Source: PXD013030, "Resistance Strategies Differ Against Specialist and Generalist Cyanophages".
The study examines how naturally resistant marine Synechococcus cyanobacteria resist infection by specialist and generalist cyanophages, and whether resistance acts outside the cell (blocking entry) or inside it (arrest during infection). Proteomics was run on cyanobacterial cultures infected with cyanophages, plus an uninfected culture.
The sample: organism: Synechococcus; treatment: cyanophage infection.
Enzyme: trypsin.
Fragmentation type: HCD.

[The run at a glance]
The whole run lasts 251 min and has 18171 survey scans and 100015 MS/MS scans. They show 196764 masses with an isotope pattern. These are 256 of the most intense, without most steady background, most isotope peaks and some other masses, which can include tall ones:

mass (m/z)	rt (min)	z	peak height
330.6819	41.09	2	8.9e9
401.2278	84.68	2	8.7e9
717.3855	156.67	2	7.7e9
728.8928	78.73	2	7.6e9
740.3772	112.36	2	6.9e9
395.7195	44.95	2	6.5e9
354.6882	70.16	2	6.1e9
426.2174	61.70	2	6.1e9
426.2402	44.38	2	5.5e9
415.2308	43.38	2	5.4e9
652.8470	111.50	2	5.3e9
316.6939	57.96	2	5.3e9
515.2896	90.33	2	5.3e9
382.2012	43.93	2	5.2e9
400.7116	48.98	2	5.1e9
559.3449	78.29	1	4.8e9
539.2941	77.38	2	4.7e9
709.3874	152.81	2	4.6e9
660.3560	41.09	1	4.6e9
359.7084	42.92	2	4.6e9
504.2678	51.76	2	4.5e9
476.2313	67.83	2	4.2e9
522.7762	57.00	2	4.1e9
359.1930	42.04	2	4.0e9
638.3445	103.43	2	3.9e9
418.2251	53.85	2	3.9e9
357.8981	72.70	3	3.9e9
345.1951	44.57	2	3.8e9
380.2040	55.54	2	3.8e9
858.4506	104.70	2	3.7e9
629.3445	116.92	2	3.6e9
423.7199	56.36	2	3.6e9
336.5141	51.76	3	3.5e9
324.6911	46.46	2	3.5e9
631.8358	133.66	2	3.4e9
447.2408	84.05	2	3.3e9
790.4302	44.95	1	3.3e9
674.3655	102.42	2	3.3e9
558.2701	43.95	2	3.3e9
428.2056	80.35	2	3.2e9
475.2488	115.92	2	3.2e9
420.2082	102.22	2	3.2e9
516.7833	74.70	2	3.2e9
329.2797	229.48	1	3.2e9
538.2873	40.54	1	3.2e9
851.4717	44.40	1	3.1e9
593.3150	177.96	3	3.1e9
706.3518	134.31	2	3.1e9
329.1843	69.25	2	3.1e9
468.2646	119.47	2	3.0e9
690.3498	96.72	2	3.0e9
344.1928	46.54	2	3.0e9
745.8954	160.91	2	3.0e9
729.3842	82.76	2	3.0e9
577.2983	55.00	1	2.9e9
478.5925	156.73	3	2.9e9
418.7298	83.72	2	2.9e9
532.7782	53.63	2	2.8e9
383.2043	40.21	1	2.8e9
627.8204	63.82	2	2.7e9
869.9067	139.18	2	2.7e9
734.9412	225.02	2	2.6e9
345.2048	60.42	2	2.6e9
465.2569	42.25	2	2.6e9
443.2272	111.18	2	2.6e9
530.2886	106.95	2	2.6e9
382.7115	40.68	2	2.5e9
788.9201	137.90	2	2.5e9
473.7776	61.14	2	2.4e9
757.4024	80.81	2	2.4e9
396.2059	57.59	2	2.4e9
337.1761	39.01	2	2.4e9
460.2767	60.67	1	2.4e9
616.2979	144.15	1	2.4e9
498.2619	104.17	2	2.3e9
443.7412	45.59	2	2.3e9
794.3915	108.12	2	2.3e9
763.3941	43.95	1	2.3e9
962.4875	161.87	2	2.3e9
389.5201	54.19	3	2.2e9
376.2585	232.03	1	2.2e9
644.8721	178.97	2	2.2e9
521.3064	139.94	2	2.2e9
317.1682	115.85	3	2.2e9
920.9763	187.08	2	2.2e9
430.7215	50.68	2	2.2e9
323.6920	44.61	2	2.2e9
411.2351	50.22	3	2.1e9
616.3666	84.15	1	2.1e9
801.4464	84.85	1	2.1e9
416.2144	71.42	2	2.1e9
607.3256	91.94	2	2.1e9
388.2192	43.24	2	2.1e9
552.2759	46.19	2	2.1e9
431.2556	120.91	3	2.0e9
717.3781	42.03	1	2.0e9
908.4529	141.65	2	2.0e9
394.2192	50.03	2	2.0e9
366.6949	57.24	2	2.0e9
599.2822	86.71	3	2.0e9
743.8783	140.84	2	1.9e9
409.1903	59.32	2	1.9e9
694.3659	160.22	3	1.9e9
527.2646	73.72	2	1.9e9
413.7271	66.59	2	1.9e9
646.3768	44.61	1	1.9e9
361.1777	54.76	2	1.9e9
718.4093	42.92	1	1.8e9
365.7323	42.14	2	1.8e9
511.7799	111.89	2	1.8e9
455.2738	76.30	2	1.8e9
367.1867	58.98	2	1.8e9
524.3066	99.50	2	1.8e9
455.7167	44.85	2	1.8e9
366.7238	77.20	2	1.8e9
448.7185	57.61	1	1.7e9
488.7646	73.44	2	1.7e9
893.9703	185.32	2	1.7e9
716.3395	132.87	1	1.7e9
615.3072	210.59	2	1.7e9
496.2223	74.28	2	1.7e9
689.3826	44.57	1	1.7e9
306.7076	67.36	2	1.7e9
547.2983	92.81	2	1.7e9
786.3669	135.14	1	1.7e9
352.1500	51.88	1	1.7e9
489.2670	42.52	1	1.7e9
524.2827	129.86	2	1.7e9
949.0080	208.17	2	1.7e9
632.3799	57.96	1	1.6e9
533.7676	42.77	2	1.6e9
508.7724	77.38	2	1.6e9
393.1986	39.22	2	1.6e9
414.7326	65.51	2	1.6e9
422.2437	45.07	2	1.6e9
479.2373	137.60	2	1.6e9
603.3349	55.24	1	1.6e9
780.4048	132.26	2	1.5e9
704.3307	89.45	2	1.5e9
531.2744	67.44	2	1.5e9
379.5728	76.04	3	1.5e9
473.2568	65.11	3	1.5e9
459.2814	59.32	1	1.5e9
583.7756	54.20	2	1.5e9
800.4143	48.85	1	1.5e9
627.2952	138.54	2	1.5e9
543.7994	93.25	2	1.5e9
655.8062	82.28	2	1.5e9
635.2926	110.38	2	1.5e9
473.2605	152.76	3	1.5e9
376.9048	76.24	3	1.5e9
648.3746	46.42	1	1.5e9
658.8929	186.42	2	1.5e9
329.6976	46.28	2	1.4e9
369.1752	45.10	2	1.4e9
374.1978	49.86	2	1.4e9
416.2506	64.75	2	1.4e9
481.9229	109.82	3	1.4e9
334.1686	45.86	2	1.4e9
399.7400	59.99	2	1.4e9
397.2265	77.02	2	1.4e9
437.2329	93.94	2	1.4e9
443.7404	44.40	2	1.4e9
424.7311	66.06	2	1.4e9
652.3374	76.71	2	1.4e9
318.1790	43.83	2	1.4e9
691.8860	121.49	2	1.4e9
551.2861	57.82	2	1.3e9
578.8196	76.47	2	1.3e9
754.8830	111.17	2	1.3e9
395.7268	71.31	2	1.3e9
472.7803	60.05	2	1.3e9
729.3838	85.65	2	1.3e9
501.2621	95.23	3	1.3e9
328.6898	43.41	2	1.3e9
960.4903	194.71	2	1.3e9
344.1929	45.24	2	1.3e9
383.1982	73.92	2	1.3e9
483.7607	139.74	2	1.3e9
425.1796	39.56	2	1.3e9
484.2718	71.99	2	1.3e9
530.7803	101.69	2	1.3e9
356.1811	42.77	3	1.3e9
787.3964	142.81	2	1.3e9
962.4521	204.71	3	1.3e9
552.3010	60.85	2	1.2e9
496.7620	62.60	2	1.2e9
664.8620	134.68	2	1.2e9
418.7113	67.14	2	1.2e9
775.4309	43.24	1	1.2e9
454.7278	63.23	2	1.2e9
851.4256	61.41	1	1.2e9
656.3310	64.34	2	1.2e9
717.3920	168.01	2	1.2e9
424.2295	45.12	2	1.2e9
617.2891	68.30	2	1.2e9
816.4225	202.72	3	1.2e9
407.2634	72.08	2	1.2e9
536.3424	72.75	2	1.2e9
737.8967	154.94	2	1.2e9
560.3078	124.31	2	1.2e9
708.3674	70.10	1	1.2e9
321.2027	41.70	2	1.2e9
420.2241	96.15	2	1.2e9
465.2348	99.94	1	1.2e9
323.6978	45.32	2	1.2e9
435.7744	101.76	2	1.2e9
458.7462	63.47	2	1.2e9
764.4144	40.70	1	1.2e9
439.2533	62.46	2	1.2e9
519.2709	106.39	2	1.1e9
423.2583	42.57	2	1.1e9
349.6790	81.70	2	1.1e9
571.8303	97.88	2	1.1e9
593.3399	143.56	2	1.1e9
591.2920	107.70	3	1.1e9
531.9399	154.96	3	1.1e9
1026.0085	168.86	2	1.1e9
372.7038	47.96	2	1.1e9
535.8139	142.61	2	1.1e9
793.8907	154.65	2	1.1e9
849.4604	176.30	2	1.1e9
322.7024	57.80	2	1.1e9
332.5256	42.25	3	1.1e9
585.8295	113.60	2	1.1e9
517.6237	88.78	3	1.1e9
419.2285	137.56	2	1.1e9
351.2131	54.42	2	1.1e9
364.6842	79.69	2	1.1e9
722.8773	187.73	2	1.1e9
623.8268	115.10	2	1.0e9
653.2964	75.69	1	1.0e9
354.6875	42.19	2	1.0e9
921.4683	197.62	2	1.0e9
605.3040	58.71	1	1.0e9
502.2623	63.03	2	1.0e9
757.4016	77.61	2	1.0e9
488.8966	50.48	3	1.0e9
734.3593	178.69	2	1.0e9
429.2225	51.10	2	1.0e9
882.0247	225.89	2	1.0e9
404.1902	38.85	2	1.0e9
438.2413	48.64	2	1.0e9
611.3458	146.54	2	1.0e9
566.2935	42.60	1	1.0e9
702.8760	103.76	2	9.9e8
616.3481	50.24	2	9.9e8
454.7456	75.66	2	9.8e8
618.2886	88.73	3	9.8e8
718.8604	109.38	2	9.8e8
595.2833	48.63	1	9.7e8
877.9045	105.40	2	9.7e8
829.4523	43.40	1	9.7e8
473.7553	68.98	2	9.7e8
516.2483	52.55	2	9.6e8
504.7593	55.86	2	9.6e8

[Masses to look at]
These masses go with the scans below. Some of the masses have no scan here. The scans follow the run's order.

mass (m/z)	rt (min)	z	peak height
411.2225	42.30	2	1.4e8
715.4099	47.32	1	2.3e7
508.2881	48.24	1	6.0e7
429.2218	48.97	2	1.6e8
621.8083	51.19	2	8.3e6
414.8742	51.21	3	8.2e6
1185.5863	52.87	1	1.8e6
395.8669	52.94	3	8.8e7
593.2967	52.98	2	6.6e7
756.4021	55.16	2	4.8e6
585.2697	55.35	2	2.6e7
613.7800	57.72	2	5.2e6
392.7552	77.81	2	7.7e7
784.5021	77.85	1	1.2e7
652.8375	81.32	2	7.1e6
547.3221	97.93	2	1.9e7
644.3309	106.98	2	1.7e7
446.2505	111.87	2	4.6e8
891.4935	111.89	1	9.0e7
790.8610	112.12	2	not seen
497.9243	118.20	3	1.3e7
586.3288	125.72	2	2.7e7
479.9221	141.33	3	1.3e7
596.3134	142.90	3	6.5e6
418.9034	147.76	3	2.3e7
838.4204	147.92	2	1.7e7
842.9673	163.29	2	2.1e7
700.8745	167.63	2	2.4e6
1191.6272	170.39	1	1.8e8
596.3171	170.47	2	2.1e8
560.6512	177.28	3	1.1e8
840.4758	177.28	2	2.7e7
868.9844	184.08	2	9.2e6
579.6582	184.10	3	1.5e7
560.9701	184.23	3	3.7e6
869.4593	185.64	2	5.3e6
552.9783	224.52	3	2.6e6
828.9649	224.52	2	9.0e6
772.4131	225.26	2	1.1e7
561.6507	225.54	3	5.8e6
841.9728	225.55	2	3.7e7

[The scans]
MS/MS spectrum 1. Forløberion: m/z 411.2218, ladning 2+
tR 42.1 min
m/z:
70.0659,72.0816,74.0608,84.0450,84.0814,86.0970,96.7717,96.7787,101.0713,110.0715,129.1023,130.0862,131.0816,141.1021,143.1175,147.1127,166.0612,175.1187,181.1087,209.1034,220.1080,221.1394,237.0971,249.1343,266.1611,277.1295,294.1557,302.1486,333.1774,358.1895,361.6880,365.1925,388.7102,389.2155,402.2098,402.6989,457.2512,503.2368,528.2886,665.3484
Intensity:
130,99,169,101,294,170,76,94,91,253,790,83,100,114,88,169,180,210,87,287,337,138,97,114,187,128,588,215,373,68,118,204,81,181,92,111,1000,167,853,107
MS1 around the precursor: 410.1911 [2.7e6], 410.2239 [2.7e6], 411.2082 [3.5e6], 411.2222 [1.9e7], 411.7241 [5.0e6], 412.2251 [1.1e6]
Candidates: {"[Carbamidomethyl]-VHAPGAGR": "65%", "VH[Carbamidomethyl]APGAGR": "5%"}
Fragment assignments, assuming the first: immonium P = 70.0659, immonium V = 72.0816, immonium H = 110.0715, a1 = 129.1023, y1 = 175.1187, int(HA-CO) = 181.1087, int(HA) = 209.1034, a2 = 266.1611, b2 = 294.1557, y7++ = 333.1774, b3 = 365.1925, y5 = 457.2512, y6 = 528.2886, y7 = 665.3484

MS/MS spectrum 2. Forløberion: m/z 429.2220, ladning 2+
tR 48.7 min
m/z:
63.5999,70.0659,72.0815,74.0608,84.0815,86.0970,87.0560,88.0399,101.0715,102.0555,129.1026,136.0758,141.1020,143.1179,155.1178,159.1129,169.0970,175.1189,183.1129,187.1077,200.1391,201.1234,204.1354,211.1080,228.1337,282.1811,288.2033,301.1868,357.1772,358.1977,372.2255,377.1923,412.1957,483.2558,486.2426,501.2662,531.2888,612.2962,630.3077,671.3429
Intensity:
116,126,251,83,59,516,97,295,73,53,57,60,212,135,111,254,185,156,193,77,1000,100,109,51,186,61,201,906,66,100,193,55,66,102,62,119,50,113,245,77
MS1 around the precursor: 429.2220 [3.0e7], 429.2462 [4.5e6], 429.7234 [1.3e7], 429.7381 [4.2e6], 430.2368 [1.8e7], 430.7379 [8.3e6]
Candidates: unassigned

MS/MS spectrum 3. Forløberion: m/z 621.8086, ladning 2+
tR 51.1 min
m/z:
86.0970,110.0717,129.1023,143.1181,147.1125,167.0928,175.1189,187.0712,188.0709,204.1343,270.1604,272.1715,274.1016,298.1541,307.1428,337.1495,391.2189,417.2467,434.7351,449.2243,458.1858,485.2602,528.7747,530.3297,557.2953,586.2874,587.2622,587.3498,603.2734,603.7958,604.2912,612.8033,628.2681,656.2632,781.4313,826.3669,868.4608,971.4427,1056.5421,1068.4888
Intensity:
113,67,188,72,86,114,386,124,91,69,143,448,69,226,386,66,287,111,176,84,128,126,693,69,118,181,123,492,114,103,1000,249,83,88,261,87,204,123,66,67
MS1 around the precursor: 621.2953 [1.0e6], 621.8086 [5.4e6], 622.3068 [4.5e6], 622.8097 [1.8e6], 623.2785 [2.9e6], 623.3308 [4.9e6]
Candidates: {"ADSTSH[Carbamidomethyl]GIIER": "90%"}
Fragment assignments: immonium L/I = 86.0970, immonium H = 110.0717, y1 = 175.1189, b2 = 187.0712, b3 = 274.1016, y6++ = 391.2189, y3 = 417.2467, y7++ = 434.7351, y8++ = 485.2602, y9++ = 528.7747, y4 = 530.3297, y10++ = 586.2874, y5 = 587.3498, precursor-H2O++ = 612.8033, a6 = 628.2681, b6 = 656.2632, y6 = 781.4313, b8 = 826.3669, y7 = 868.4608, y9 = 1056.5421, b10 = 1068.4888

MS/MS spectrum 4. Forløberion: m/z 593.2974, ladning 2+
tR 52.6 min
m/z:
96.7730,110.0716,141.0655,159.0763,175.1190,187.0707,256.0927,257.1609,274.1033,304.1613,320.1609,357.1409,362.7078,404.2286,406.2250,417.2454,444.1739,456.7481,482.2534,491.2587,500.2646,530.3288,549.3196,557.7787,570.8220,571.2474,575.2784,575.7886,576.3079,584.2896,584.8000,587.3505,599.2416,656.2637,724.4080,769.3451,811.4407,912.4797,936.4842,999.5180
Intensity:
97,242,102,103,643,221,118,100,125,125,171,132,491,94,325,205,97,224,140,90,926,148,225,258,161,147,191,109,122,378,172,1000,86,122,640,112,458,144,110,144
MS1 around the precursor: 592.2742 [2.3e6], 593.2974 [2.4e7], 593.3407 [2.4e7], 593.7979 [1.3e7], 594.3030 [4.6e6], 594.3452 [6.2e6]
Against scan 3, this peptide measures about 57.02 Da lighter. The peaks in common include scan 3's b2, b3, y1, y3, y4 and y5. Moved by the same mass, divided by the ion's charge: scan 3's b6 to 599.2416, b8 to 769.3451, y6 to 724.4080, y6++ to 362.7078, y7 to 811.4407.
Candidates: {"ADSTSHGIIER": "99%"}
Fragment assignments: immonium H = 110.0716, a2 = 159.0763, y1 = 175.1190, b2 = 187.0707, b3-H2O = 256.0927, b3 = 274.1033, y2 = 304.1613, b4-H2O = 357.1409, y6++ = 362.7078, y7++ = 406.2250, y3 = 417.2454, b5-H2O = 444.1739, y8++ = 456.7481, y9-H2O++ = 491.2587, y9++ = 500.2646, y4 = 530.3288, y10++ = 557.7787, a6 = 571.2474, precursor-H2O++ = 584.2896, y5 = 587.3505, b6 = 599.2416, b7 = 656.2637, y6 = 724.4080, b8 = 769.3451, y7 = 811.4407, y9 = 999.5180

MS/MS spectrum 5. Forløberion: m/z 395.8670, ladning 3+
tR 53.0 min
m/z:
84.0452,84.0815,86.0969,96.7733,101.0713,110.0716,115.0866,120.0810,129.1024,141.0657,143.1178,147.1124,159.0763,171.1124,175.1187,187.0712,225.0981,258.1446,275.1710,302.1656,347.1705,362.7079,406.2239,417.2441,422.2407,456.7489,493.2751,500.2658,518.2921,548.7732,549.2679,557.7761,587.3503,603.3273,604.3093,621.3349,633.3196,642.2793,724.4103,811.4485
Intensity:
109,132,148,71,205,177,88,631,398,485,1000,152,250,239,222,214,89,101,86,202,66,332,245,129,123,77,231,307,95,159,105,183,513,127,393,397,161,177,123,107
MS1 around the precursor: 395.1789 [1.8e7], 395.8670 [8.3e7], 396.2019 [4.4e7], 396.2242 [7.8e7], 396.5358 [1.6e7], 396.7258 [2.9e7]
Same neutral mass as scan 4, in a different charge state and at about the same time. Shared peaks include that scan's y5, y6, y6++, y7, y7++, y8++, y9++ and y10++.
Candidates: {"ADSTSHGIIER": "99%"}
Fragment assignments: immonium E-H2O = 84.0452, immonium L/I = 86.0969, immonium H = 110.0716, a2 = 159.0763, y1 = 175.1187, b2 = 187.0712, y6++ = 362.7079, y7++ = 406.2239, y3 = 417.2441, y8++ = 456.7489, y9++ = 500.2658, y10-H2O++ = 548.7732, y10-NH3++ = 549.2679, y10++ = 557.7761, y5 = 587.3503, y6 = 724.4103, y7 = 811.4485

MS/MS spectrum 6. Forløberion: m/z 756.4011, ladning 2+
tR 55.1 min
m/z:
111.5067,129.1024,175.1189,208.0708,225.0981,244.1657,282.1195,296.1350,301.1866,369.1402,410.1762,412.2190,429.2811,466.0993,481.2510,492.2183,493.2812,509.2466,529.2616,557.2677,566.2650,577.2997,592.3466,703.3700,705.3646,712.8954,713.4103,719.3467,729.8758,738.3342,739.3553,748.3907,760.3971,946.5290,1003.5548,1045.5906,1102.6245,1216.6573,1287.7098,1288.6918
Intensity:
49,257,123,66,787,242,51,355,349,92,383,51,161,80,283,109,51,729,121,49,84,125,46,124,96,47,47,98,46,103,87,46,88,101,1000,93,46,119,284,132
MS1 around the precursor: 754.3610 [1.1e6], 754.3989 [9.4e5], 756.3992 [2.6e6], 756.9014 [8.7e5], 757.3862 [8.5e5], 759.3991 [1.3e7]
Candidates: {"SHANVPVNTYK[Carbamidomethyl]PK": "75%"}
Fragment assignments: y1-H2O = 129.1024, b2 = 225.0981, y2 = 244.1657, b3 = 296.1350, b4 = 410.1762, int(PVNT) = 412.2190, y3 = 429.2811, a5 = 481.2510, b5-NH3 = 492.2183, y8-H2O++ = 493.2812, b5 = 509.2466, y4 = 592.3466, b7 = 705.3646, int(PVNTYK[Carbamidomethyl]) = 760.3971, y8 = 1003.5548, y9 = 1102.6245, y10 = 1216.6573, y11 = 1287.7098

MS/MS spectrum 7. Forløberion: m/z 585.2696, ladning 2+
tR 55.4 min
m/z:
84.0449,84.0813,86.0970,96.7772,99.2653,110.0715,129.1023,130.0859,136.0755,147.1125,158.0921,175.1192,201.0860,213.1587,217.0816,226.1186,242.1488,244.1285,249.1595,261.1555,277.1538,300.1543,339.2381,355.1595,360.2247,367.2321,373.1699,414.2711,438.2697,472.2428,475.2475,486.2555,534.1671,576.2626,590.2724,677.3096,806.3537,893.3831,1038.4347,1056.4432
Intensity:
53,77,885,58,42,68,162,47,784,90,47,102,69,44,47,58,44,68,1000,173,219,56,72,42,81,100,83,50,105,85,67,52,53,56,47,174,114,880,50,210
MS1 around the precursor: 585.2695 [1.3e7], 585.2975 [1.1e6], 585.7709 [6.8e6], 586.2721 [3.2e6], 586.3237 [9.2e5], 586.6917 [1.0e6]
Candidates: {"IYSESDDVNK": "99%"}
Fragment assignments: immonium E-H2O = 84.0449, immonium K-NH3 = 84.0813, immonium L/I = 86.0970, y1-H2O = 129.1023, y1-NH3 = 130.0859, immonium Y = 136.0755, y1 = 147.1125, int(SE) = 217.0816, y2-NH3 = 244.1285, a2 = 249.1595, y2 = 261.1555, b2 = 277.1538, y3 = 360.2247, y4 = 475.2475, precursor-H2O++ = 576.2626, y5 = 590.2724, y6 = 677.3096, y7 = 806.3537, y8 = 893.3831, y9-H2O = 1038.4347, y9 = 1056.4432

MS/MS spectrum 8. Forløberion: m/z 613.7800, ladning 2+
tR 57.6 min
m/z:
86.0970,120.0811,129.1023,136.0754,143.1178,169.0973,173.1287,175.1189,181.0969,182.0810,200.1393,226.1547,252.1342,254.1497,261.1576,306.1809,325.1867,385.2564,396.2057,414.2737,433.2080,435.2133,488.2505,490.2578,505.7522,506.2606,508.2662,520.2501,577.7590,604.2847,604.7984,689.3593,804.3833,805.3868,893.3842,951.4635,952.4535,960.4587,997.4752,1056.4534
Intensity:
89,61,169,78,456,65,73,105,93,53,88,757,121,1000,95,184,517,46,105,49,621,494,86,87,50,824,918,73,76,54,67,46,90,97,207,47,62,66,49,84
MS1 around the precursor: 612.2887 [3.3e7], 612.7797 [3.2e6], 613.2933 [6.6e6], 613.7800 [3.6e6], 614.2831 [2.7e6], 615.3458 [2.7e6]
Candidates: {"[Carbamidomethyl]-IYSESDDVNK": "40%"}
Fragment assignments: immonium L/I = 86.0970, y1-H2O = 129.1023, immonium Y = 136.0754, a1 = 143.1178, y2 = 261.1576, a2 = 306.1809, y8 = 893.3842, y9 = 1056.4534

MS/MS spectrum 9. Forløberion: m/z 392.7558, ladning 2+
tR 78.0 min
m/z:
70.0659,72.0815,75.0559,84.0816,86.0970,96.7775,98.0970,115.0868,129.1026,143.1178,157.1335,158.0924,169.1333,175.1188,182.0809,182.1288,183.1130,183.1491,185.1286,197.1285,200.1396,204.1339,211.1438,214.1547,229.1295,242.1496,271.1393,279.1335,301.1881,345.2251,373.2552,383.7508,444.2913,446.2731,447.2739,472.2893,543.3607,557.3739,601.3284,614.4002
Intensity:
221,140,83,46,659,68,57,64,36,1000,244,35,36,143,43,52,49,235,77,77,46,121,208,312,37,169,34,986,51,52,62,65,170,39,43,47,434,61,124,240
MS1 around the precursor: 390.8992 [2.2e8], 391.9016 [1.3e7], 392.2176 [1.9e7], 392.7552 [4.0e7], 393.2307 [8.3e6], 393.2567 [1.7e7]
Candidates: {"[Carbamidomethyl]-IAVVVAR": "85%"}
Fragment assignments: immonium V = 72.0815, immonium L/I = 86.0970, a1 = 143.1178, y1-NH3 = 158.0924, y1 = 175.1188, a2 = 214.1547, y2-NH3 = 229.1295, b2 = 242.1496, y3 = 345.2251, precursor-H2O++ = 383.7508, y4 = 444.2913, y5 = 543.3607, y6 = 614.4002

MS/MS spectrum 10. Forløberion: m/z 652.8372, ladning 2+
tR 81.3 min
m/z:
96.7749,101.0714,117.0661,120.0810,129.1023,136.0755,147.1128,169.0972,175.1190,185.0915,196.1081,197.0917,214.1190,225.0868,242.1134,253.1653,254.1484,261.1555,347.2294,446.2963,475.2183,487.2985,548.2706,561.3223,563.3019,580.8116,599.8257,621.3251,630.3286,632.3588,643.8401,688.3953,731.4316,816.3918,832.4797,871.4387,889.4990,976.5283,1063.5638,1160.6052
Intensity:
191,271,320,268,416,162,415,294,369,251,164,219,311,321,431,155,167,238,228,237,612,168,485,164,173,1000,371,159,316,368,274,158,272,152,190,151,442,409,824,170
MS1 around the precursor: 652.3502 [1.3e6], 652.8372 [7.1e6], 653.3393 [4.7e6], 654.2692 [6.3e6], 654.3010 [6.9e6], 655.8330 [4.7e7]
Candidates: {"[Carbamidomethyl]-SPSSGTVADVTVK": "75%"}
Fragment assignments: a1 = 117.0661, y1-H2O = 129.1023, y1 = 147.1128, int(PS) = 185.0915, a2 = 214.1190, b2 = 242.1134, y3 = 347.2294, y4 = 446.2963, y5 = 561.3223, y12++ = 580.8116, y6 = 632.3588, precursor-H2O++ = 643.8401, y7 = 731.4316, y8 = 832.4797, y9 = 889.4990, y10 = 976.5283, y11 = 1063.5638, y12 = 1160.6052

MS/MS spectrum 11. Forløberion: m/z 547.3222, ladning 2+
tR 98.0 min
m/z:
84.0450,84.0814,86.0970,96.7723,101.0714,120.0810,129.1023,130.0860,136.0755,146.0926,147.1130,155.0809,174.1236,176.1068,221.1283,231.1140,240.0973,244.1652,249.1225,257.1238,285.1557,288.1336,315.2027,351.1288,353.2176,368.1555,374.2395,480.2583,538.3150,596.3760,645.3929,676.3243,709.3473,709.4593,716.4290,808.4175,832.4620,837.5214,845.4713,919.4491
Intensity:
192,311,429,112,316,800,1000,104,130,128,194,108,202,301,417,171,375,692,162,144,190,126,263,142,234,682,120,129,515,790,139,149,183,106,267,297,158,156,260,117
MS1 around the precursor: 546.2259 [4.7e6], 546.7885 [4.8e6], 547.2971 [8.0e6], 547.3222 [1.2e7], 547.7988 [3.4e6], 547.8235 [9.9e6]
Candidates: {"QQQLPALAPK": "99%"}
Fragment assignments: immonium Q-NH3 = 84.0450, immonium K-NH3 = 84.0814, immonium L/I = 86.0970, a1 = 101.0714, y1-H2O = 129.1023, y1-NH3 = 130.0860, y1 = 147.1130, b2-NH3 = 240.0973, y2 = 244.1652, b2 = 257.1238, y3 = 315.2027, int(PALA) = 353.2176, b3-NH3 = 368.1555, b4-H2O = 480.2583, precursor-H2O++ = 538.3150, y6 = 596.3760, y7 = 709.4593, b8-H2O = 832.4620, y8 = 837.5214
Probably mixed in: FTEATGIQVK, 2+, precursor 547.30. Ions: b2 = 249.1225, y3 = 374.2395, y6 = 645.3929, y7 = 716.4290, y8 = 845.4713

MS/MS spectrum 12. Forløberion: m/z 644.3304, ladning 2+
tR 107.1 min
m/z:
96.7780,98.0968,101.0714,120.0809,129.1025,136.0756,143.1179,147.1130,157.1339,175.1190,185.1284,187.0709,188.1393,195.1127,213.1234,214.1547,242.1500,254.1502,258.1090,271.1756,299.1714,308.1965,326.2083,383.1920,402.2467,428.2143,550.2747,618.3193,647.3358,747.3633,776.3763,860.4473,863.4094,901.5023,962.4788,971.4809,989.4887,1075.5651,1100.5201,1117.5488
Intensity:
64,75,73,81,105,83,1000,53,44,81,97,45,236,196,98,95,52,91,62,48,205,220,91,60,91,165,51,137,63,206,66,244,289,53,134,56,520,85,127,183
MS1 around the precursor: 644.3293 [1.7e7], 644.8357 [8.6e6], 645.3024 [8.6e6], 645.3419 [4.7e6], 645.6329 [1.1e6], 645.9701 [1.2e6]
Candidates: {"[Carbamidomethyl]-IQELETDLNR": "85%"}
Fragment assignments: immonium Q = 101.0714, a1 = 143.1179, y1 = 175.1190, int(QE) = 258.1090, a2 = 271.1756, b2 = 299.1714, y3 = 402.2467, b3 = 428.2143, y9-H2O++ = 550.2747, y5 = 618.3193, y6 = 747.3633, y7 = 860.4473, y8-H2O = 971.4809, y8 = 989.4887, y9-NH3 = 1100.5201, y9 = 1117.5488

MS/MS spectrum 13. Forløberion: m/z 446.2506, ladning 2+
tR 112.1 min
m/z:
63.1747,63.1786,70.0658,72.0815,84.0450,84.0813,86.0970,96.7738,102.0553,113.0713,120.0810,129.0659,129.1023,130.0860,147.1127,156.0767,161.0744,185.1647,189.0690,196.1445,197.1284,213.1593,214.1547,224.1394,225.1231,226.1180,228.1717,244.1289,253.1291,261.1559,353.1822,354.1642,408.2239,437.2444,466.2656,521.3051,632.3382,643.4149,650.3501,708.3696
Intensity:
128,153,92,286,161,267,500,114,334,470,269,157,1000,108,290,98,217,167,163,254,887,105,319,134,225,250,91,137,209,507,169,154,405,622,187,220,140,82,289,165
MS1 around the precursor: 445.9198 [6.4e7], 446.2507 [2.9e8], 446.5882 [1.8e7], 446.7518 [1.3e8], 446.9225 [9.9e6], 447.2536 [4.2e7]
Candidates: {"QIELFNK": "99%"}
Fragment assignments: immonium E-H2O = 84.0450, immonium K-NH3 = 84.0813, immonium L/I = 86.0970, immonium E = 102.0553, immonium F = 120.0810, y1-H2O = 129.1023, y1-NH3 = 130.0860, y1 = 147.1127, a2 = 214.1547, b2-H2O = 224.1394, b2-NH3 = 225.1231, y2-NH3 = 244.1289, y2 = 261.1559, b3-H2O = 353.1822, b3-NH3 = 354.1642, y3 = 408.2239, precursor-H2O++ = 437.2444, b4-H2O = 466.2656, y4 = 521.3051, y5-H2O = 632.3382, y5 = 650.3501

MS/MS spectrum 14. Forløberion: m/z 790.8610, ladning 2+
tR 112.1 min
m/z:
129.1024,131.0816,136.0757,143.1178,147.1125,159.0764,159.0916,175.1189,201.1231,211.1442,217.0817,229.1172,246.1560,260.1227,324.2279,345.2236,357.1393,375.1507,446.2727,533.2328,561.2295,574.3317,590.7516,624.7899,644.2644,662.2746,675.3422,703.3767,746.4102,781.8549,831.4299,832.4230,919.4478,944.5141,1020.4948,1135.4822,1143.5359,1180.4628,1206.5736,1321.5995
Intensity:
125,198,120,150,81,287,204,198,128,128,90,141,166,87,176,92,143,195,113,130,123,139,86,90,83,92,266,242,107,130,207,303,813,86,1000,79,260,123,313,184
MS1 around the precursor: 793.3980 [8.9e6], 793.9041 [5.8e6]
Candidates: {"SATDWTSEEQTVAR": "99%"}
Fragment assignments: a2 = 131.0816, b2 = 159.0764, immonium W = 159.0916, y1 = 175.1189, int(TV) = 201.1231, int(TD) = 217.0817, y2 = 246.1560, b3 = 260.1227, y3 = 345.2236, b4-H2O = 357.1393, b4 = 375.1507, y4 = 446.2727, a5 = 533.2328, b5 = 561.2295, y5 = 574.3317, b6-H2O = 644.2644, b6 = 662.2746, y6 = 703.3767, precursor-H2O++ = 781.8549, y7 = 832.4230, y8 = 919.4478, y9 = 1020.4948, y10 = 1206.5736, y11 = 1321.5995

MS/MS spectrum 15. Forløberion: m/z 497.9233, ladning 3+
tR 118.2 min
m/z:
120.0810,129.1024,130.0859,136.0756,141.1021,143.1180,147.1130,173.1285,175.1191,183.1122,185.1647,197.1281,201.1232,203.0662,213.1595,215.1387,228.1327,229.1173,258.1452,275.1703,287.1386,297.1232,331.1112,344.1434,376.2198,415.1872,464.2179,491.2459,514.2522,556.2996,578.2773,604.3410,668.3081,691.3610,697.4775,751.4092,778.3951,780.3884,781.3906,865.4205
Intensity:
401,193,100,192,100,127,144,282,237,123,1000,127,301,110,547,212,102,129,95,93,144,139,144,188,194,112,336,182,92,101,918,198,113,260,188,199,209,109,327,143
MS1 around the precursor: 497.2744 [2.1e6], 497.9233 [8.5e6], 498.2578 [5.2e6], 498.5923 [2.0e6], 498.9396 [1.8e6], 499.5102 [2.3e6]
Candidates: {"LVIDDASSLSDTQK": "99%"}
Fragment assignments: y1-H2O = 129.1024, y1-NH3 = 130.0859, y1 = 147.1130, int(SL-CO) = 173.1285, int(SL-H2O) = 183.1122, a2 = 185.1647, int(SL) = 201.1232, int(SD) = 203.0662, b2 = 213.1595, int(ID) = 229.1173, y2-NH3 = 258.1452, y2 = 275.1703, int(IDD) = 344.1434, y3 = 376.2198, y4 = 491.2459, b5 = 556.2996, y5 = 578.2773, y6 = 691.3610, y7 = 778.3951, y8 = 865.4205

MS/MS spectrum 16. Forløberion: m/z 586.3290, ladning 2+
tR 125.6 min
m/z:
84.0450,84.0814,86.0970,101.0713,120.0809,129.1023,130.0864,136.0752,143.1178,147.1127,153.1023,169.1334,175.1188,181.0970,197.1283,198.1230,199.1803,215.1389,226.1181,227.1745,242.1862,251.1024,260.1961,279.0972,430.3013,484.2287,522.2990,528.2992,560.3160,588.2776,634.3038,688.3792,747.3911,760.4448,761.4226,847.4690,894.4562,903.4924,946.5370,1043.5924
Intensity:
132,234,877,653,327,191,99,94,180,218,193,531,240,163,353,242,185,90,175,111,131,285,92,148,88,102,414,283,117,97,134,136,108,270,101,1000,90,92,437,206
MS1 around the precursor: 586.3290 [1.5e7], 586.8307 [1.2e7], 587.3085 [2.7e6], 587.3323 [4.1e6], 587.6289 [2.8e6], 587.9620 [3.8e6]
Candidates: {"[Carbamidomethyl]-APVSGAAMGLIK": "85%"}
Fragment assignments: immonium K-NH3 = 84.0814, immonium L/I = 86.0970, a1 = 101.0713, y1-H2O = 129.1023, y1-NH3 = 130.0864, y1 = 147.1127, int(PV-CO) = 169.1334, int(PV) = 197.1283, a2 = 198.1230, int(LI-CO) = 199.1803, b2 = 226.1181, int(LI) = 227.1745, y2-H2O = 242.1862, y2 = 260.1961, y4 = 430.3013, y11++ = 522.2990, y9 = 847.4690, b10-H2O = 894.4562, y10 = 946.5370, y11 = 1043.5924

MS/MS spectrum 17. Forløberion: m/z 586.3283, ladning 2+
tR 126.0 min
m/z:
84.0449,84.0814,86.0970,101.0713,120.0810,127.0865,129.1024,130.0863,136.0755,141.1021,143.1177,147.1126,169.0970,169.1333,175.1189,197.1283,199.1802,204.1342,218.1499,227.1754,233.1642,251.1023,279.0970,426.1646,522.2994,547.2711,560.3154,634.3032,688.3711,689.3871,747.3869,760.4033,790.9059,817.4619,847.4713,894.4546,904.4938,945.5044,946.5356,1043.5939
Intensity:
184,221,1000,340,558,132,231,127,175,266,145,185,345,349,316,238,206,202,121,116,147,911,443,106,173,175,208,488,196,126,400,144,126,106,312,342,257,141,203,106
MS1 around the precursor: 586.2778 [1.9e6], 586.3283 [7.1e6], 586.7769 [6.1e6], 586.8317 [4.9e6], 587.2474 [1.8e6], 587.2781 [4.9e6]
Candidates: {"[Carbamidomethyl]-APVSGAAMGLIK": "40%"}
Fragment assignments: immonium K-NH3 = 84.0814, immonium L/I = 86.0970, a1 = 101.0713, y1-H2O = 129.1024, y1-NH3 = 130.0863, y1 = 147.1126, y11++ = 522.2994, y9 = 847.4713, b10-H2O = 894.4546, y10 = 946.5356, y11 = 1043.5939

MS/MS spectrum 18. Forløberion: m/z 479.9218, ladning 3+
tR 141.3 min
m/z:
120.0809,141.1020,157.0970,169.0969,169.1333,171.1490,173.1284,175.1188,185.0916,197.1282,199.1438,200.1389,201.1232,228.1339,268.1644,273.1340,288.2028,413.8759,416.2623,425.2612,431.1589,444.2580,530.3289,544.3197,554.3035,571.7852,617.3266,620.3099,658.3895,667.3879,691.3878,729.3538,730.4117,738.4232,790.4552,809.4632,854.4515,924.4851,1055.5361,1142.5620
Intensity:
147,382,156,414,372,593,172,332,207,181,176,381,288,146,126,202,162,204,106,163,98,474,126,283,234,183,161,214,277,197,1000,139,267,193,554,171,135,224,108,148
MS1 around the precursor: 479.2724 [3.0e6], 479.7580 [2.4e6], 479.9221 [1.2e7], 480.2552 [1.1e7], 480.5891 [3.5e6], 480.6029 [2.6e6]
Candidates: {"VVPSMDAALEHIR": "99%"}
Fragment assignments: a2 = 171.1490, y1 = 175.1188, b2 = 199.1438, y2 = 288.2028, y11+++ = 413.8759, y3 = 425.2612, int(PSMD) = 431.1589, y4 = 554.3035, y10++ = 571.7852, y11++ = 620.3099, y5 = 667.3879, y6 = 738.4232, y7 = 809.4632, y8 = 924.4851, y9 = 1055.5361, y10 = 1142.5620

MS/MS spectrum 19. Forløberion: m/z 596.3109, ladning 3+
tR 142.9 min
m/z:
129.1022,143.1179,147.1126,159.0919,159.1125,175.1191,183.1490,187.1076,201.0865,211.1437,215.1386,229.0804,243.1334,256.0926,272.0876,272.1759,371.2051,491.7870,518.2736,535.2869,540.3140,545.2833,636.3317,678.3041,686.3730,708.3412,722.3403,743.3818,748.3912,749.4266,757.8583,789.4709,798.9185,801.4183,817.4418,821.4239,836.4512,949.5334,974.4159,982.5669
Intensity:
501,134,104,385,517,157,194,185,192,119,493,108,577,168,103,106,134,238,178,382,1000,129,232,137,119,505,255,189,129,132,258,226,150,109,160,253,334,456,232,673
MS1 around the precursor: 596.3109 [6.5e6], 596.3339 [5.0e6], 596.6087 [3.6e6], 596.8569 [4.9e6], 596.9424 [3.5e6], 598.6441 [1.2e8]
Candidates: {"SVAYTN[Deamidated]HTLLPEALEK": "25%"}
Fragment assignments: y1-H2O = 129.1022, y1 = 147.1126, a2 = 159.1125, b2 = 187.1076, y6 = 686.3730

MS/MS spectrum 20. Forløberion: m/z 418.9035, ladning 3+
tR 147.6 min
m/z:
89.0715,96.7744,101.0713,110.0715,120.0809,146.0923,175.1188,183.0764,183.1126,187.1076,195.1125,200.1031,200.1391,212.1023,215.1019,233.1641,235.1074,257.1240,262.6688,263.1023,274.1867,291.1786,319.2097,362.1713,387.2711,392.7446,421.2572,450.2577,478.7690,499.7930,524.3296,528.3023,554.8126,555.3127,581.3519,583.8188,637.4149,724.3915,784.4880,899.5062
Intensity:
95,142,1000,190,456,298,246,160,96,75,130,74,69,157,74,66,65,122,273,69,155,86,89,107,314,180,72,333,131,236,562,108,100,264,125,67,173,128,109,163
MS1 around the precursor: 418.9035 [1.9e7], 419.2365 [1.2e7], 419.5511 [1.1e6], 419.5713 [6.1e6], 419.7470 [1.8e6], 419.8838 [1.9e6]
Candidates: {"[Carbamidomethyl]-AQVDFIHLVR": "70%"}
Fragment assignments: a1 = 101.0713, immonium H = 110.0715, immonium F = 120.0809, y1 = 175.1188, int(VD-CO) = 187.1076, int(VD) = 215.1019, int(DF-CO) = 235.1074, b2 = 257.1240, y4++ = 262.6688, int(DF) = 263.1023, y2 = 274.1867, y5++ = 319.2097, int(VDF) = 362.1713, y3 = 387.2711, y6++ = 392.7446, y7++ = 450.2577, y8++ = 499.7930, y4 = 524.3296, y9-H2O++ = 554.8126, y9-NH3++ = 555.3127, y5 = 637.4149, y6 = 784.4880, y7 = 899.5062

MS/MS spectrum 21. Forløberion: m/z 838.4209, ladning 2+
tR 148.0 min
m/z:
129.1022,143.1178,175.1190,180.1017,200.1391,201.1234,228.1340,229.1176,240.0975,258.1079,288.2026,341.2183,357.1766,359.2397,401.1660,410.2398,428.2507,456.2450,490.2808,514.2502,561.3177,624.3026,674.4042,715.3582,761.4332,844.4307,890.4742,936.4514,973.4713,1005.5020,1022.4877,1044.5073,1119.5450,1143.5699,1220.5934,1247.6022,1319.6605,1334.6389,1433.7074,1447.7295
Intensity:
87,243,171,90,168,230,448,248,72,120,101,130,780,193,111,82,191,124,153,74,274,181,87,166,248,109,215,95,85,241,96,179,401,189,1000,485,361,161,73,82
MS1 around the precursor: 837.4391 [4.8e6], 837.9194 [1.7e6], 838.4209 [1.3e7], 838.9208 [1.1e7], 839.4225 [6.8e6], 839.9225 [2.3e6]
Candidates: {"VEQVTNDESIAMALR": "99%"}
Fragment assignments: y1 = 175.1190, int(QV-CO) = 200.1391, a2 = 201.1234, int(QV) = 228.1340, b2 = 229.1176, int(EQ-H2O) = 240.0975, int(EQ) = 258.1079, y2 = 288.2026, b3 = 357.1766, y3 = 359.2397, a4 = 428.2507, b4 = 456.2450, y4 = 490.2808, y5 = 561.3177, y6 = 674.4042, y13-H2O++ = 715.3582, y7 = 761.4332, y8 = 890.4742, y9 = 1005.5020, y10 = 1119.5450, y11 = 1220.5934, y12 = 1319.6605, y13 = 1447.7295

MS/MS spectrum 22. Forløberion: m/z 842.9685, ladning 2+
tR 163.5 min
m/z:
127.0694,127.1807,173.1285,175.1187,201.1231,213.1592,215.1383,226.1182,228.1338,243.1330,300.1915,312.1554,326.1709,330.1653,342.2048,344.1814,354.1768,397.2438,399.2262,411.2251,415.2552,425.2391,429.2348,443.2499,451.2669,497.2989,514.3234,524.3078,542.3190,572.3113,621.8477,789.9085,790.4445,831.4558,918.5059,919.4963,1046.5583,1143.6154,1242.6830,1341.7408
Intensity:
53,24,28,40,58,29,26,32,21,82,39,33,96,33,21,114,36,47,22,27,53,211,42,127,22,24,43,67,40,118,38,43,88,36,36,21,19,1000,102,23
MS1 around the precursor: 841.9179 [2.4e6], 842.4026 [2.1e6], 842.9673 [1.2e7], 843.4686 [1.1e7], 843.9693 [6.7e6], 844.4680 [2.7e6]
Candidates: {"LETVVPQQPLELYR": "99%"}
Fragment assignments: int(TV-CO) = 173.1285, y1 = 175.1187, int(TV) = 201.1231, a2 = 215.1383, int(PQ) = 226.1182, b2 = 243.1330, int(TVV) = 300.1915, int(ETV-H2O) = 312.1554, b3-H2O = 326.1709, int(ETV) = 330.1653, b3 = 344.1814, int(PQQ) = 354.1768, int(TVVP) = 397.2438, a4 = 415.2552, b4-H2O = 425.2391, int(ETVV) = 429.2348, b4 = 443.2499, y3 = 451.2669, a5 = 514.3234, b5-H2O = 524.3078, b5 = 542.3190, y9++ = 572.3113, y10++ = 621.8477, y6 = 790.4445, y7 = 918.5059, y8 = 1046.5583, y9 = 1143.6154, y10 = 1242.6830, y11 = 1341.7408

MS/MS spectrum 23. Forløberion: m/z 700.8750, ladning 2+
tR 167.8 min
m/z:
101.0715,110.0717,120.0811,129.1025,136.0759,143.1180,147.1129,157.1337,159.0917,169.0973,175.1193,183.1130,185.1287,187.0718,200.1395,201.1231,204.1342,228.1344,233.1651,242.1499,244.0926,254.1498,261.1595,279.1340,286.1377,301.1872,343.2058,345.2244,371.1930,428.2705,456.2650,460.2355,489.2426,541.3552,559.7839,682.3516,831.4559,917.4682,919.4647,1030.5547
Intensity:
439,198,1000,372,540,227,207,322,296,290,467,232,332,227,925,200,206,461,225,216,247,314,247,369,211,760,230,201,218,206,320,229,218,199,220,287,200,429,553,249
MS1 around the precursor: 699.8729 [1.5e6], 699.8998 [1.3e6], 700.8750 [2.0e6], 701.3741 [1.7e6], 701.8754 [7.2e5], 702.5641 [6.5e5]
Candidates: {"LAGELSDLLAENR": "99%"}
Fragment assignments: a2 = 157.1337, y1 = 175.1193, b2 = 185.1287, b3 = 242.1499, b4 = 371.1930, y4 = 489.2426, y8 = 917.4682, y9 = 1030.5547

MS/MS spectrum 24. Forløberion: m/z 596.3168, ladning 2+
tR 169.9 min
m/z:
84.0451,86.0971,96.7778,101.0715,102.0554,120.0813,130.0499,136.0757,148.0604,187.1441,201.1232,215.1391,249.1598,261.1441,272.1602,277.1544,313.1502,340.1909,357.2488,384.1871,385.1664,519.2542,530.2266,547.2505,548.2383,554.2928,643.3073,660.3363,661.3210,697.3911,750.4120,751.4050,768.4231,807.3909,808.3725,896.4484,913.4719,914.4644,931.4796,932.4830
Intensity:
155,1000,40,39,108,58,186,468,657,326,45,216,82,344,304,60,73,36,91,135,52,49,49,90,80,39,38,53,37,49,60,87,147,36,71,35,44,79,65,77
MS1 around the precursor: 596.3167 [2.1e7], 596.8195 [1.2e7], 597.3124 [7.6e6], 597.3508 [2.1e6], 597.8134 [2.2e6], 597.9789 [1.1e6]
Candidates: {"TLGLPTNAYIE": "99%"}
Fragment assignments: immonium E-H2O = 84.0451, immonium L/I = 86.0971, immonium E = 102.0554, y1-H2O = 130.0499, immonium Y = 136.0757, y1 = 148.0604, a2 = 187.1441, b2 = 215.1391, int(YI-CO) = 249.1598, y2 = 261.1441, b3 = 272.1602, int(YI) = 277.1544, int(PTN) = 313.1502, int(PTNA) = 384.1871, int(PTNAY) = 547.2505, int(PTNAYI) = 660.3363, b7 = 697.3911, b8-H2O = 750.4120, b8-NH3 = 751.4050, b8 = 768.4231, y7 = 807.3909, b9-H2O = 913.4719, b9-NH3 = 914.4644, b9 = 931.4796, b9 isotope = 932.4830

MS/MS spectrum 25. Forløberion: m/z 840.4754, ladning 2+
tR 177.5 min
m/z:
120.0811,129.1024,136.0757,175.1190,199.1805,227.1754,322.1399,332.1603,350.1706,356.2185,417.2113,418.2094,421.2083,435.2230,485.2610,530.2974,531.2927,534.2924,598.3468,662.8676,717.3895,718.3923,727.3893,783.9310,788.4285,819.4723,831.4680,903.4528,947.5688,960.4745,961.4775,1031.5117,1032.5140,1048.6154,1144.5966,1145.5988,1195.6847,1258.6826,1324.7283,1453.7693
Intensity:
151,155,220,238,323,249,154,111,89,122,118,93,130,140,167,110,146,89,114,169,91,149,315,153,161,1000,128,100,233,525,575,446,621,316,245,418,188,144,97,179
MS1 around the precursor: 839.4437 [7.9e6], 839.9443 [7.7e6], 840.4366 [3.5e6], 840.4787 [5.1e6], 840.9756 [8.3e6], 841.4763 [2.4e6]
Candidates: {"IIEEFTKPLSLSFR": "99%"}
Fragment assignments: immonium F = 120.0811, y1 = 175.1190, a2 = 199.1805, b2 = 227.1754, b3 = 356.2185, int(SLSF) = 435.2230, b4 = 485.2610, y10++ = 598.3468, y11++ = 662.8676, y12++ = 727.3893, y13++ = 783.9310, y7 = 819.4723, precursor-H2O++ = 831.4680, y8 = 947.5688, y9 = 1048.6154, y10 = 1195.6847, y11 = 1324.7283, y12 = 1453.7693

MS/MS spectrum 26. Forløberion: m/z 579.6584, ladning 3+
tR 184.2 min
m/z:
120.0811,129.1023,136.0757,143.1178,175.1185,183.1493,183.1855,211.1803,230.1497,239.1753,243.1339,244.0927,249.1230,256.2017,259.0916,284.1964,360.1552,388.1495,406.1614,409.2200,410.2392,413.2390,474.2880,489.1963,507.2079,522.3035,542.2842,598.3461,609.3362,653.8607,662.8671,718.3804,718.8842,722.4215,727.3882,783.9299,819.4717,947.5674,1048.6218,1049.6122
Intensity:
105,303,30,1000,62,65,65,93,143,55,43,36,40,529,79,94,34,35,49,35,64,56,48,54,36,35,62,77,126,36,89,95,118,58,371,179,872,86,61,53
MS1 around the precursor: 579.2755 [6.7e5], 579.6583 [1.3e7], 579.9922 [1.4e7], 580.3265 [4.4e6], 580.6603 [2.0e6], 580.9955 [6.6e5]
Compared with scan 25, the neutral mass is about 57.02 Da heavier. Recurring here: scan 25's y1, y7, y8, y9, y10++, y11++, y12++ and y13++. Moved by the same mass: that scan's b2 to 284.1964, b3 to 413.2390, b4 to 542.2842.
Candidates: {"[Carbamidomethyl]-IIEEFTKPLSLSFR": "85%"}
Fragment assignments: immonium F = 120.0811, a1 = 143.1178, y1 = 175.1185, int(TK) = 230.1497, int(IE) = 243.1339, int(FT) = 249.1230, a2 = 256.2017, int(EE) = 259.0916, b2 = 284.1964, int(EEF-H2O) = 388.1495, int(EEF) = 406.1614, y3 = 409.2200, y7++ = 410.2392, b3 = 413.2390, y8++ = 474.2880, int(EEFT) = 507.2079, y4 = 522.3035, b4 = 542.2842, y10++ = 598.3461, y5 = 609.3362, y11-H2O++ = 653.8607, y11++ = 662.8671, y12-H2O++ = 718.3804, y12-H2O++ isotope = 718.8842, y6 = 722.4215, y12++ = 727.3882, y13++ = 783.9299, y7 = 819.4717, y8 = 947.5674, y9 = 1048.6218

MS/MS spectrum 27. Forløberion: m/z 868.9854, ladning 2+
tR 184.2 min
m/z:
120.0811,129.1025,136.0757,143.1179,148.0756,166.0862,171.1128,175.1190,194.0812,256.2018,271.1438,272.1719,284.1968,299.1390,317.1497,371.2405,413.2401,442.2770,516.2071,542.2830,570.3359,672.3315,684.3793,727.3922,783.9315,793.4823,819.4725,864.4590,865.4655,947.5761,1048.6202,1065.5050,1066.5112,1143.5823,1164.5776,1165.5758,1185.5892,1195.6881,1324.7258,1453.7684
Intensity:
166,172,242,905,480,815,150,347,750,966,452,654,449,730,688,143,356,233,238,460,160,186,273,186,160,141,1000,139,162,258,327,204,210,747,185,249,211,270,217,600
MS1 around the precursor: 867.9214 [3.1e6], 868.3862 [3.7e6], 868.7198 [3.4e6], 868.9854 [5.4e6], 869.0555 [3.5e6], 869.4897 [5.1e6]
Same neutral mass as scan 26, at another charge and at about the same time. The peaks in common include that scan's b3, b4, y1, y7, y8, y9, y12++ and y13++.
Candidates: {"[Carbamidomethyl]-IIEEFTKPLSLSFR": "85%"}
Fragment assignments: immonium F = 120.0811, a1 = 143.1179, b1 = 171.1128, y1 = 175.1190, a2 = 256.2018, b2 = 284.1968, b3 = 413.2401, b4 = 542.2830, y12++ = 727.3922, y13++ = 783.9315, y7 = 819.4725, y8 = 947.5761, y9 = 1048.6202, y10 = 1195.6881, y11 = 1324.7258, y12 = 1453.7684

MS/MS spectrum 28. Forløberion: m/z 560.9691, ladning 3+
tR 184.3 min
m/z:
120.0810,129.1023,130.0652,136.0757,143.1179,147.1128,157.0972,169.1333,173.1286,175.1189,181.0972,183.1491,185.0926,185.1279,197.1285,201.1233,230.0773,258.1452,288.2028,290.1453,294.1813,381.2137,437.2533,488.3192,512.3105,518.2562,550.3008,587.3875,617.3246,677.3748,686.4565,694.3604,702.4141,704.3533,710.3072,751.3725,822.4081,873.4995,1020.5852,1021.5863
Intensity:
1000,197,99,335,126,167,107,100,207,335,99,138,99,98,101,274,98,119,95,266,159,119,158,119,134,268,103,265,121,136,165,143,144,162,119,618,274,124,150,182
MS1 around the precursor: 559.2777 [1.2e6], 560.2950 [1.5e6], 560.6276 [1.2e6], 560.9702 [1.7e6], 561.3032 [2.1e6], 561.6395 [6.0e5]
Candidates: {"LSPTLSLFAGGSGQAFK": "99%"}
Fragment assignments: immonium F = 120.0810, y1-H2O = 129.1023, y1 = 147.1128, int(SP-CO) = 157.0972, a2 = 173.1286, int(SP) = 185.0926, b2 = 201.1233, y2 = 294.1813, b4-H2O = 381.2137, b5 = 512.3105, y5 = 550.3008, y7 = 694.3604, y8 = 751.3725, y9 = 822.4081

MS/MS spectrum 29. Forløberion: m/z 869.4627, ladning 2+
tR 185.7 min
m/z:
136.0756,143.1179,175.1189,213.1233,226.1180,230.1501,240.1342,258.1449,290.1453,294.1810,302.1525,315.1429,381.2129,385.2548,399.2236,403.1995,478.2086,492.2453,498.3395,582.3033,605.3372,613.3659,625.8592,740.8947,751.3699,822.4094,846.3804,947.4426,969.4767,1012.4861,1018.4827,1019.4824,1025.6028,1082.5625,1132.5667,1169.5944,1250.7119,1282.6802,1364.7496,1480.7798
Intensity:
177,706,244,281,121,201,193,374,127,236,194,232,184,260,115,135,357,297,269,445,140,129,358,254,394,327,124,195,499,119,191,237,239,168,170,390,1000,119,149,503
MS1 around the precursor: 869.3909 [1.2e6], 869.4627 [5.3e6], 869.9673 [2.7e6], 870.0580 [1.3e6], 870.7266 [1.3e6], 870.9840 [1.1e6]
Against scan 28, this peptide measures about 57.03 Da heavier. Recurring here: that scan's y2, y8 and y9. Moved by the same mass: scan 28's b2 to 258.1449.
Candidates: {"[Carbamidomethyl]-LSPTLSLFAGGSGQAFK": "70%"}
Fragment assignments: a1 = 143.1179, a2 = 230.1501, b2-H2O = 240.1342, b2 = 258.1449, y2 = 294.1810, int(SPTL) = 399.2236, y9-NH3++ = 403.1995, y15++ = 740.8947, y8 = 751.3699, y9 = 822.4094, y10 = 969.4767, y11 = 1082.5625, y12 = 1169.5944, y13 = 1282.6802, y15 = 1480.7798

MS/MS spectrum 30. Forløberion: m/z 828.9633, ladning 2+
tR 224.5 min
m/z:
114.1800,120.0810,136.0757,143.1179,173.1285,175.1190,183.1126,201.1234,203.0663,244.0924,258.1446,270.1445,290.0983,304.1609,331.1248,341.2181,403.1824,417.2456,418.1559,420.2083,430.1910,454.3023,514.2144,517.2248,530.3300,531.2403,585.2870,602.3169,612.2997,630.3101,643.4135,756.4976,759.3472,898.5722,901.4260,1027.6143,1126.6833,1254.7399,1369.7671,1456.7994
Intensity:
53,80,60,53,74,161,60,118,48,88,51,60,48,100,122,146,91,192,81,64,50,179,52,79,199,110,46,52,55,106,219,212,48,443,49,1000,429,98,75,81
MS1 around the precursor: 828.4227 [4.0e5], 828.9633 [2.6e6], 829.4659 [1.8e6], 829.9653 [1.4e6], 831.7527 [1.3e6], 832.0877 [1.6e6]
Candidates: {"LSSDQVEAALLLLER": "99%"}
Fragment assignments: a2 = 173.1285, y1 = 175.1190, b2-H2O = 183.1126, b2 = 201.1234, int(SD) = 203.0663, int(DQ) = 244.0924, b3-H2O = 270.1445, int(SSD) = 290.0983, y2 = 304.1609, int(SDQ) = 331.1248, b4 = 403.1824, y3 = 417.2456, int(SSDQ) = 418.1559, int(SDQV) = 430.1910, b5-NH3 = 514.2144, y4 = 530.3300, b5 = 531.2403, a6 = 602.3169, b6-H2O = 612.2997, b6 = 630.3101, y5 = 643.4135, y6 = 756.4976, b7 = 759.3472, y8 = 898.5722, b9 = 901.4260, y9 = 1027.6143, y10 = 1126.6833, y11 = 1254.7399, y12 = 1369.7671, y13 = 1456.7994

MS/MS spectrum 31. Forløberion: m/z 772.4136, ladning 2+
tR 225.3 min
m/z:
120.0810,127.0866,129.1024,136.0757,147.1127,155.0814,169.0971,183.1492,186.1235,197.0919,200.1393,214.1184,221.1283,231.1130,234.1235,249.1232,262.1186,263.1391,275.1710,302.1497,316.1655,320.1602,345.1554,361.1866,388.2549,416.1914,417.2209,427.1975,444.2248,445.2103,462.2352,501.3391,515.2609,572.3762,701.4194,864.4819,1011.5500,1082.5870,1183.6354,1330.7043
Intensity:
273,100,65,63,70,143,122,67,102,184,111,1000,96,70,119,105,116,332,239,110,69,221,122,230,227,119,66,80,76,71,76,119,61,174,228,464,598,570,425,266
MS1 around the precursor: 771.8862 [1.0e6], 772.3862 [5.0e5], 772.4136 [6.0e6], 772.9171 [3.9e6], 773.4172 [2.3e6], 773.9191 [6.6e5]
Candidates: {"VNFTAFYEALLGAK": "99%"}
Fragment assignments: immonium F = 120.0810, y1-H2O = 129.1024, immonium Y = 136.0757, y1 = 147.1127, a2 = 186.1235, b2-NH3 = 197.0919, y2-H2O = 200.1393, b2 = 214.1184, int(FT-CO) = 221.1283, int(FT-H2O) = 231.1130, int(NF-CO) = 234.1235, int(FT) = 249.1232, int(NF) = 262.1186, y3 = 275.1710, int(FTA-H2O) = 302.1497, int(FTA) = 320.1602, b3 = 361.1866, y4 = 388.2549, b4-H2O = 444.2248, b4-NH3 = 445.2103, b4 = 462.2352, y5 = 501.3391, b5-H2O = 515.2609, y6 = 572.3762, y7 = 701.4194, y8 = 864.4819, y9 = 1011.5500, y10 = 1082.5870, y11 = 1183.6354, y12 = 1330.7043

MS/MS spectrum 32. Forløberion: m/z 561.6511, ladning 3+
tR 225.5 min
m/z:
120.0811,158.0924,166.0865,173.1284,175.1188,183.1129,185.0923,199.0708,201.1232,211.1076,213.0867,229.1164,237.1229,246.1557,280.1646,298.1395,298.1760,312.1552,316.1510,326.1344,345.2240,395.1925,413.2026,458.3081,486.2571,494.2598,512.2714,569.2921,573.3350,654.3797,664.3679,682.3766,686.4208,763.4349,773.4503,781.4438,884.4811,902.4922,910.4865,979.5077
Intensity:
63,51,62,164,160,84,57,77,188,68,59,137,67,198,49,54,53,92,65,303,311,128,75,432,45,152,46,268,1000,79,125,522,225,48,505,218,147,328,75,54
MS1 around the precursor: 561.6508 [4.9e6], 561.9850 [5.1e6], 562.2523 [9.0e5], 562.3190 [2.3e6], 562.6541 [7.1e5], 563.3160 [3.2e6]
Candidates: {"DPVTVGLVESLDLVAR": "99%"}
Fragment assignments: y1-NH3 = 158.0924, int(VT-CO) = 173.1284, y1 = 175.1188, int(VT-H2O) = 183.1129, a2 = 185.0923, int(VT) = 201.1232, int(VE-H2O) = 211.1076, b2 = 213.0867, int(VE) = 229.1164, y2 = 246.1557, int(PVT-H2O) = 280.1646, int(VES-H2O) = 298.1395, int(PVT) = 298.1760, b3 = 312.1552, int(VES) = 316.1510, y3 = 345.2240, b4-H2O = 395.1925, b4 = 413.2026, y4 = 458.3081, b5-H2O = 494.2598, b5 = 512.2714, b6 = 569.2921, y5 = 573.3350, a7 = 654.3797, b7-H2O = 664.3679, b7 = 682.3766, y6 = 686.4208, b8-H2O = 763.4349, y7 = 773.4503, b8 = 781.4438, y8-H2O = 884.4811, y8 = 902.4922, b9 = 910.4865, b10-H2O = 979.5077

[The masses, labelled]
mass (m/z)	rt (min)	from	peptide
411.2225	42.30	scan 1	[Carbamidomethyl]-VHAPGAGR (uncertain)
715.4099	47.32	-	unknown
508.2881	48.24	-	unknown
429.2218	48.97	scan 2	unknown
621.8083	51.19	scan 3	ADSTSH[Carbamidomethyl]GIIER
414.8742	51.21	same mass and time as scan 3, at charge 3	ADSTSH[Carbamidomethyl]GIIER
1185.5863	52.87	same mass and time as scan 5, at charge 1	ADSTSHGIIER
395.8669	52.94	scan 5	ADSTSHGIIER
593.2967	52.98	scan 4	ADSTSHGIIER
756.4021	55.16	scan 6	SHANVPVNTYK[Carbamidomethyl]PK (uncertain)
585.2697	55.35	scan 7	IYSESDDVNK
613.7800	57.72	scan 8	[Carbamidomethyl]-IYSESDDVNK (only a guess)
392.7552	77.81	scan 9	[Carbamidomethyl]-IAVVVAR
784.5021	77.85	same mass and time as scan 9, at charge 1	[Carbamidomethyl]-IAVVVAR
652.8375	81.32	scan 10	[Carbamidomethyl]-SPSSGTVADVTVK (uncertain)
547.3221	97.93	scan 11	QQQLPALAPK
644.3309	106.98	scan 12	[Carbamidomethyl]-IQELETDLNR
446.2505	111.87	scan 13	QIELFNK
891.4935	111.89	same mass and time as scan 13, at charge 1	QIELFNK
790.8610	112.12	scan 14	SATDWTSEEQTVAR
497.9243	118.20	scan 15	LVIDDASSLSDTQK
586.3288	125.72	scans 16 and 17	[Carbamidomethyl]-APVSGAAMGLIK
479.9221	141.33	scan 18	VVPSMDAALEHIR
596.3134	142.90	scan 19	SVAYTN[Deamidated]HTLLPEALEK (only a guess)
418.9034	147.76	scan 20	[Carbamidomethyl]-AQVDFIHLVR (uncertain)
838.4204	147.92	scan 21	VEQVTNDESIAMALR
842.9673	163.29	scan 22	LETVVPQQPLELYR
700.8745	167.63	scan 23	LAGELSDLLAENR
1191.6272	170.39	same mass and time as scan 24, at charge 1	TLGLPTNAYIE
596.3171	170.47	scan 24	TLGLPTNAYIE
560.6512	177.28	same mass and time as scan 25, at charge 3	IIEEFTKPLSLSFR
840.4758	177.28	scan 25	IIEEFTKPLSLSFR
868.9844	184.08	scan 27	[Carbamidomethyl]-IIEEFTKPLSLSFR
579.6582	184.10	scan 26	[Carbamidomethyl]-IIEEFTKPLSLSFR
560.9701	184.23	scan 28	LSPTLSLFAGGSGQAFK
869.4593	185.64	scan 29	[Carbamidomethyl]-LSPTLSLFAGGSGQAFK (uncertain)
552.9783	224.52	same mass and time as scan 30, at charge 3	LSSDQVEAALLLLER
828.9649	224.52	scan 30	LSSDQVEAALLLLER
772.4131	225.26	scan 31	VNFTAFYEALLGAK
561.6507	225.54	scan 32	DPVTVGLVESLDLVAR
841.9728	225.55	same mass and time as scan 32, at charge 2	DPVTVGLVESLDLVAR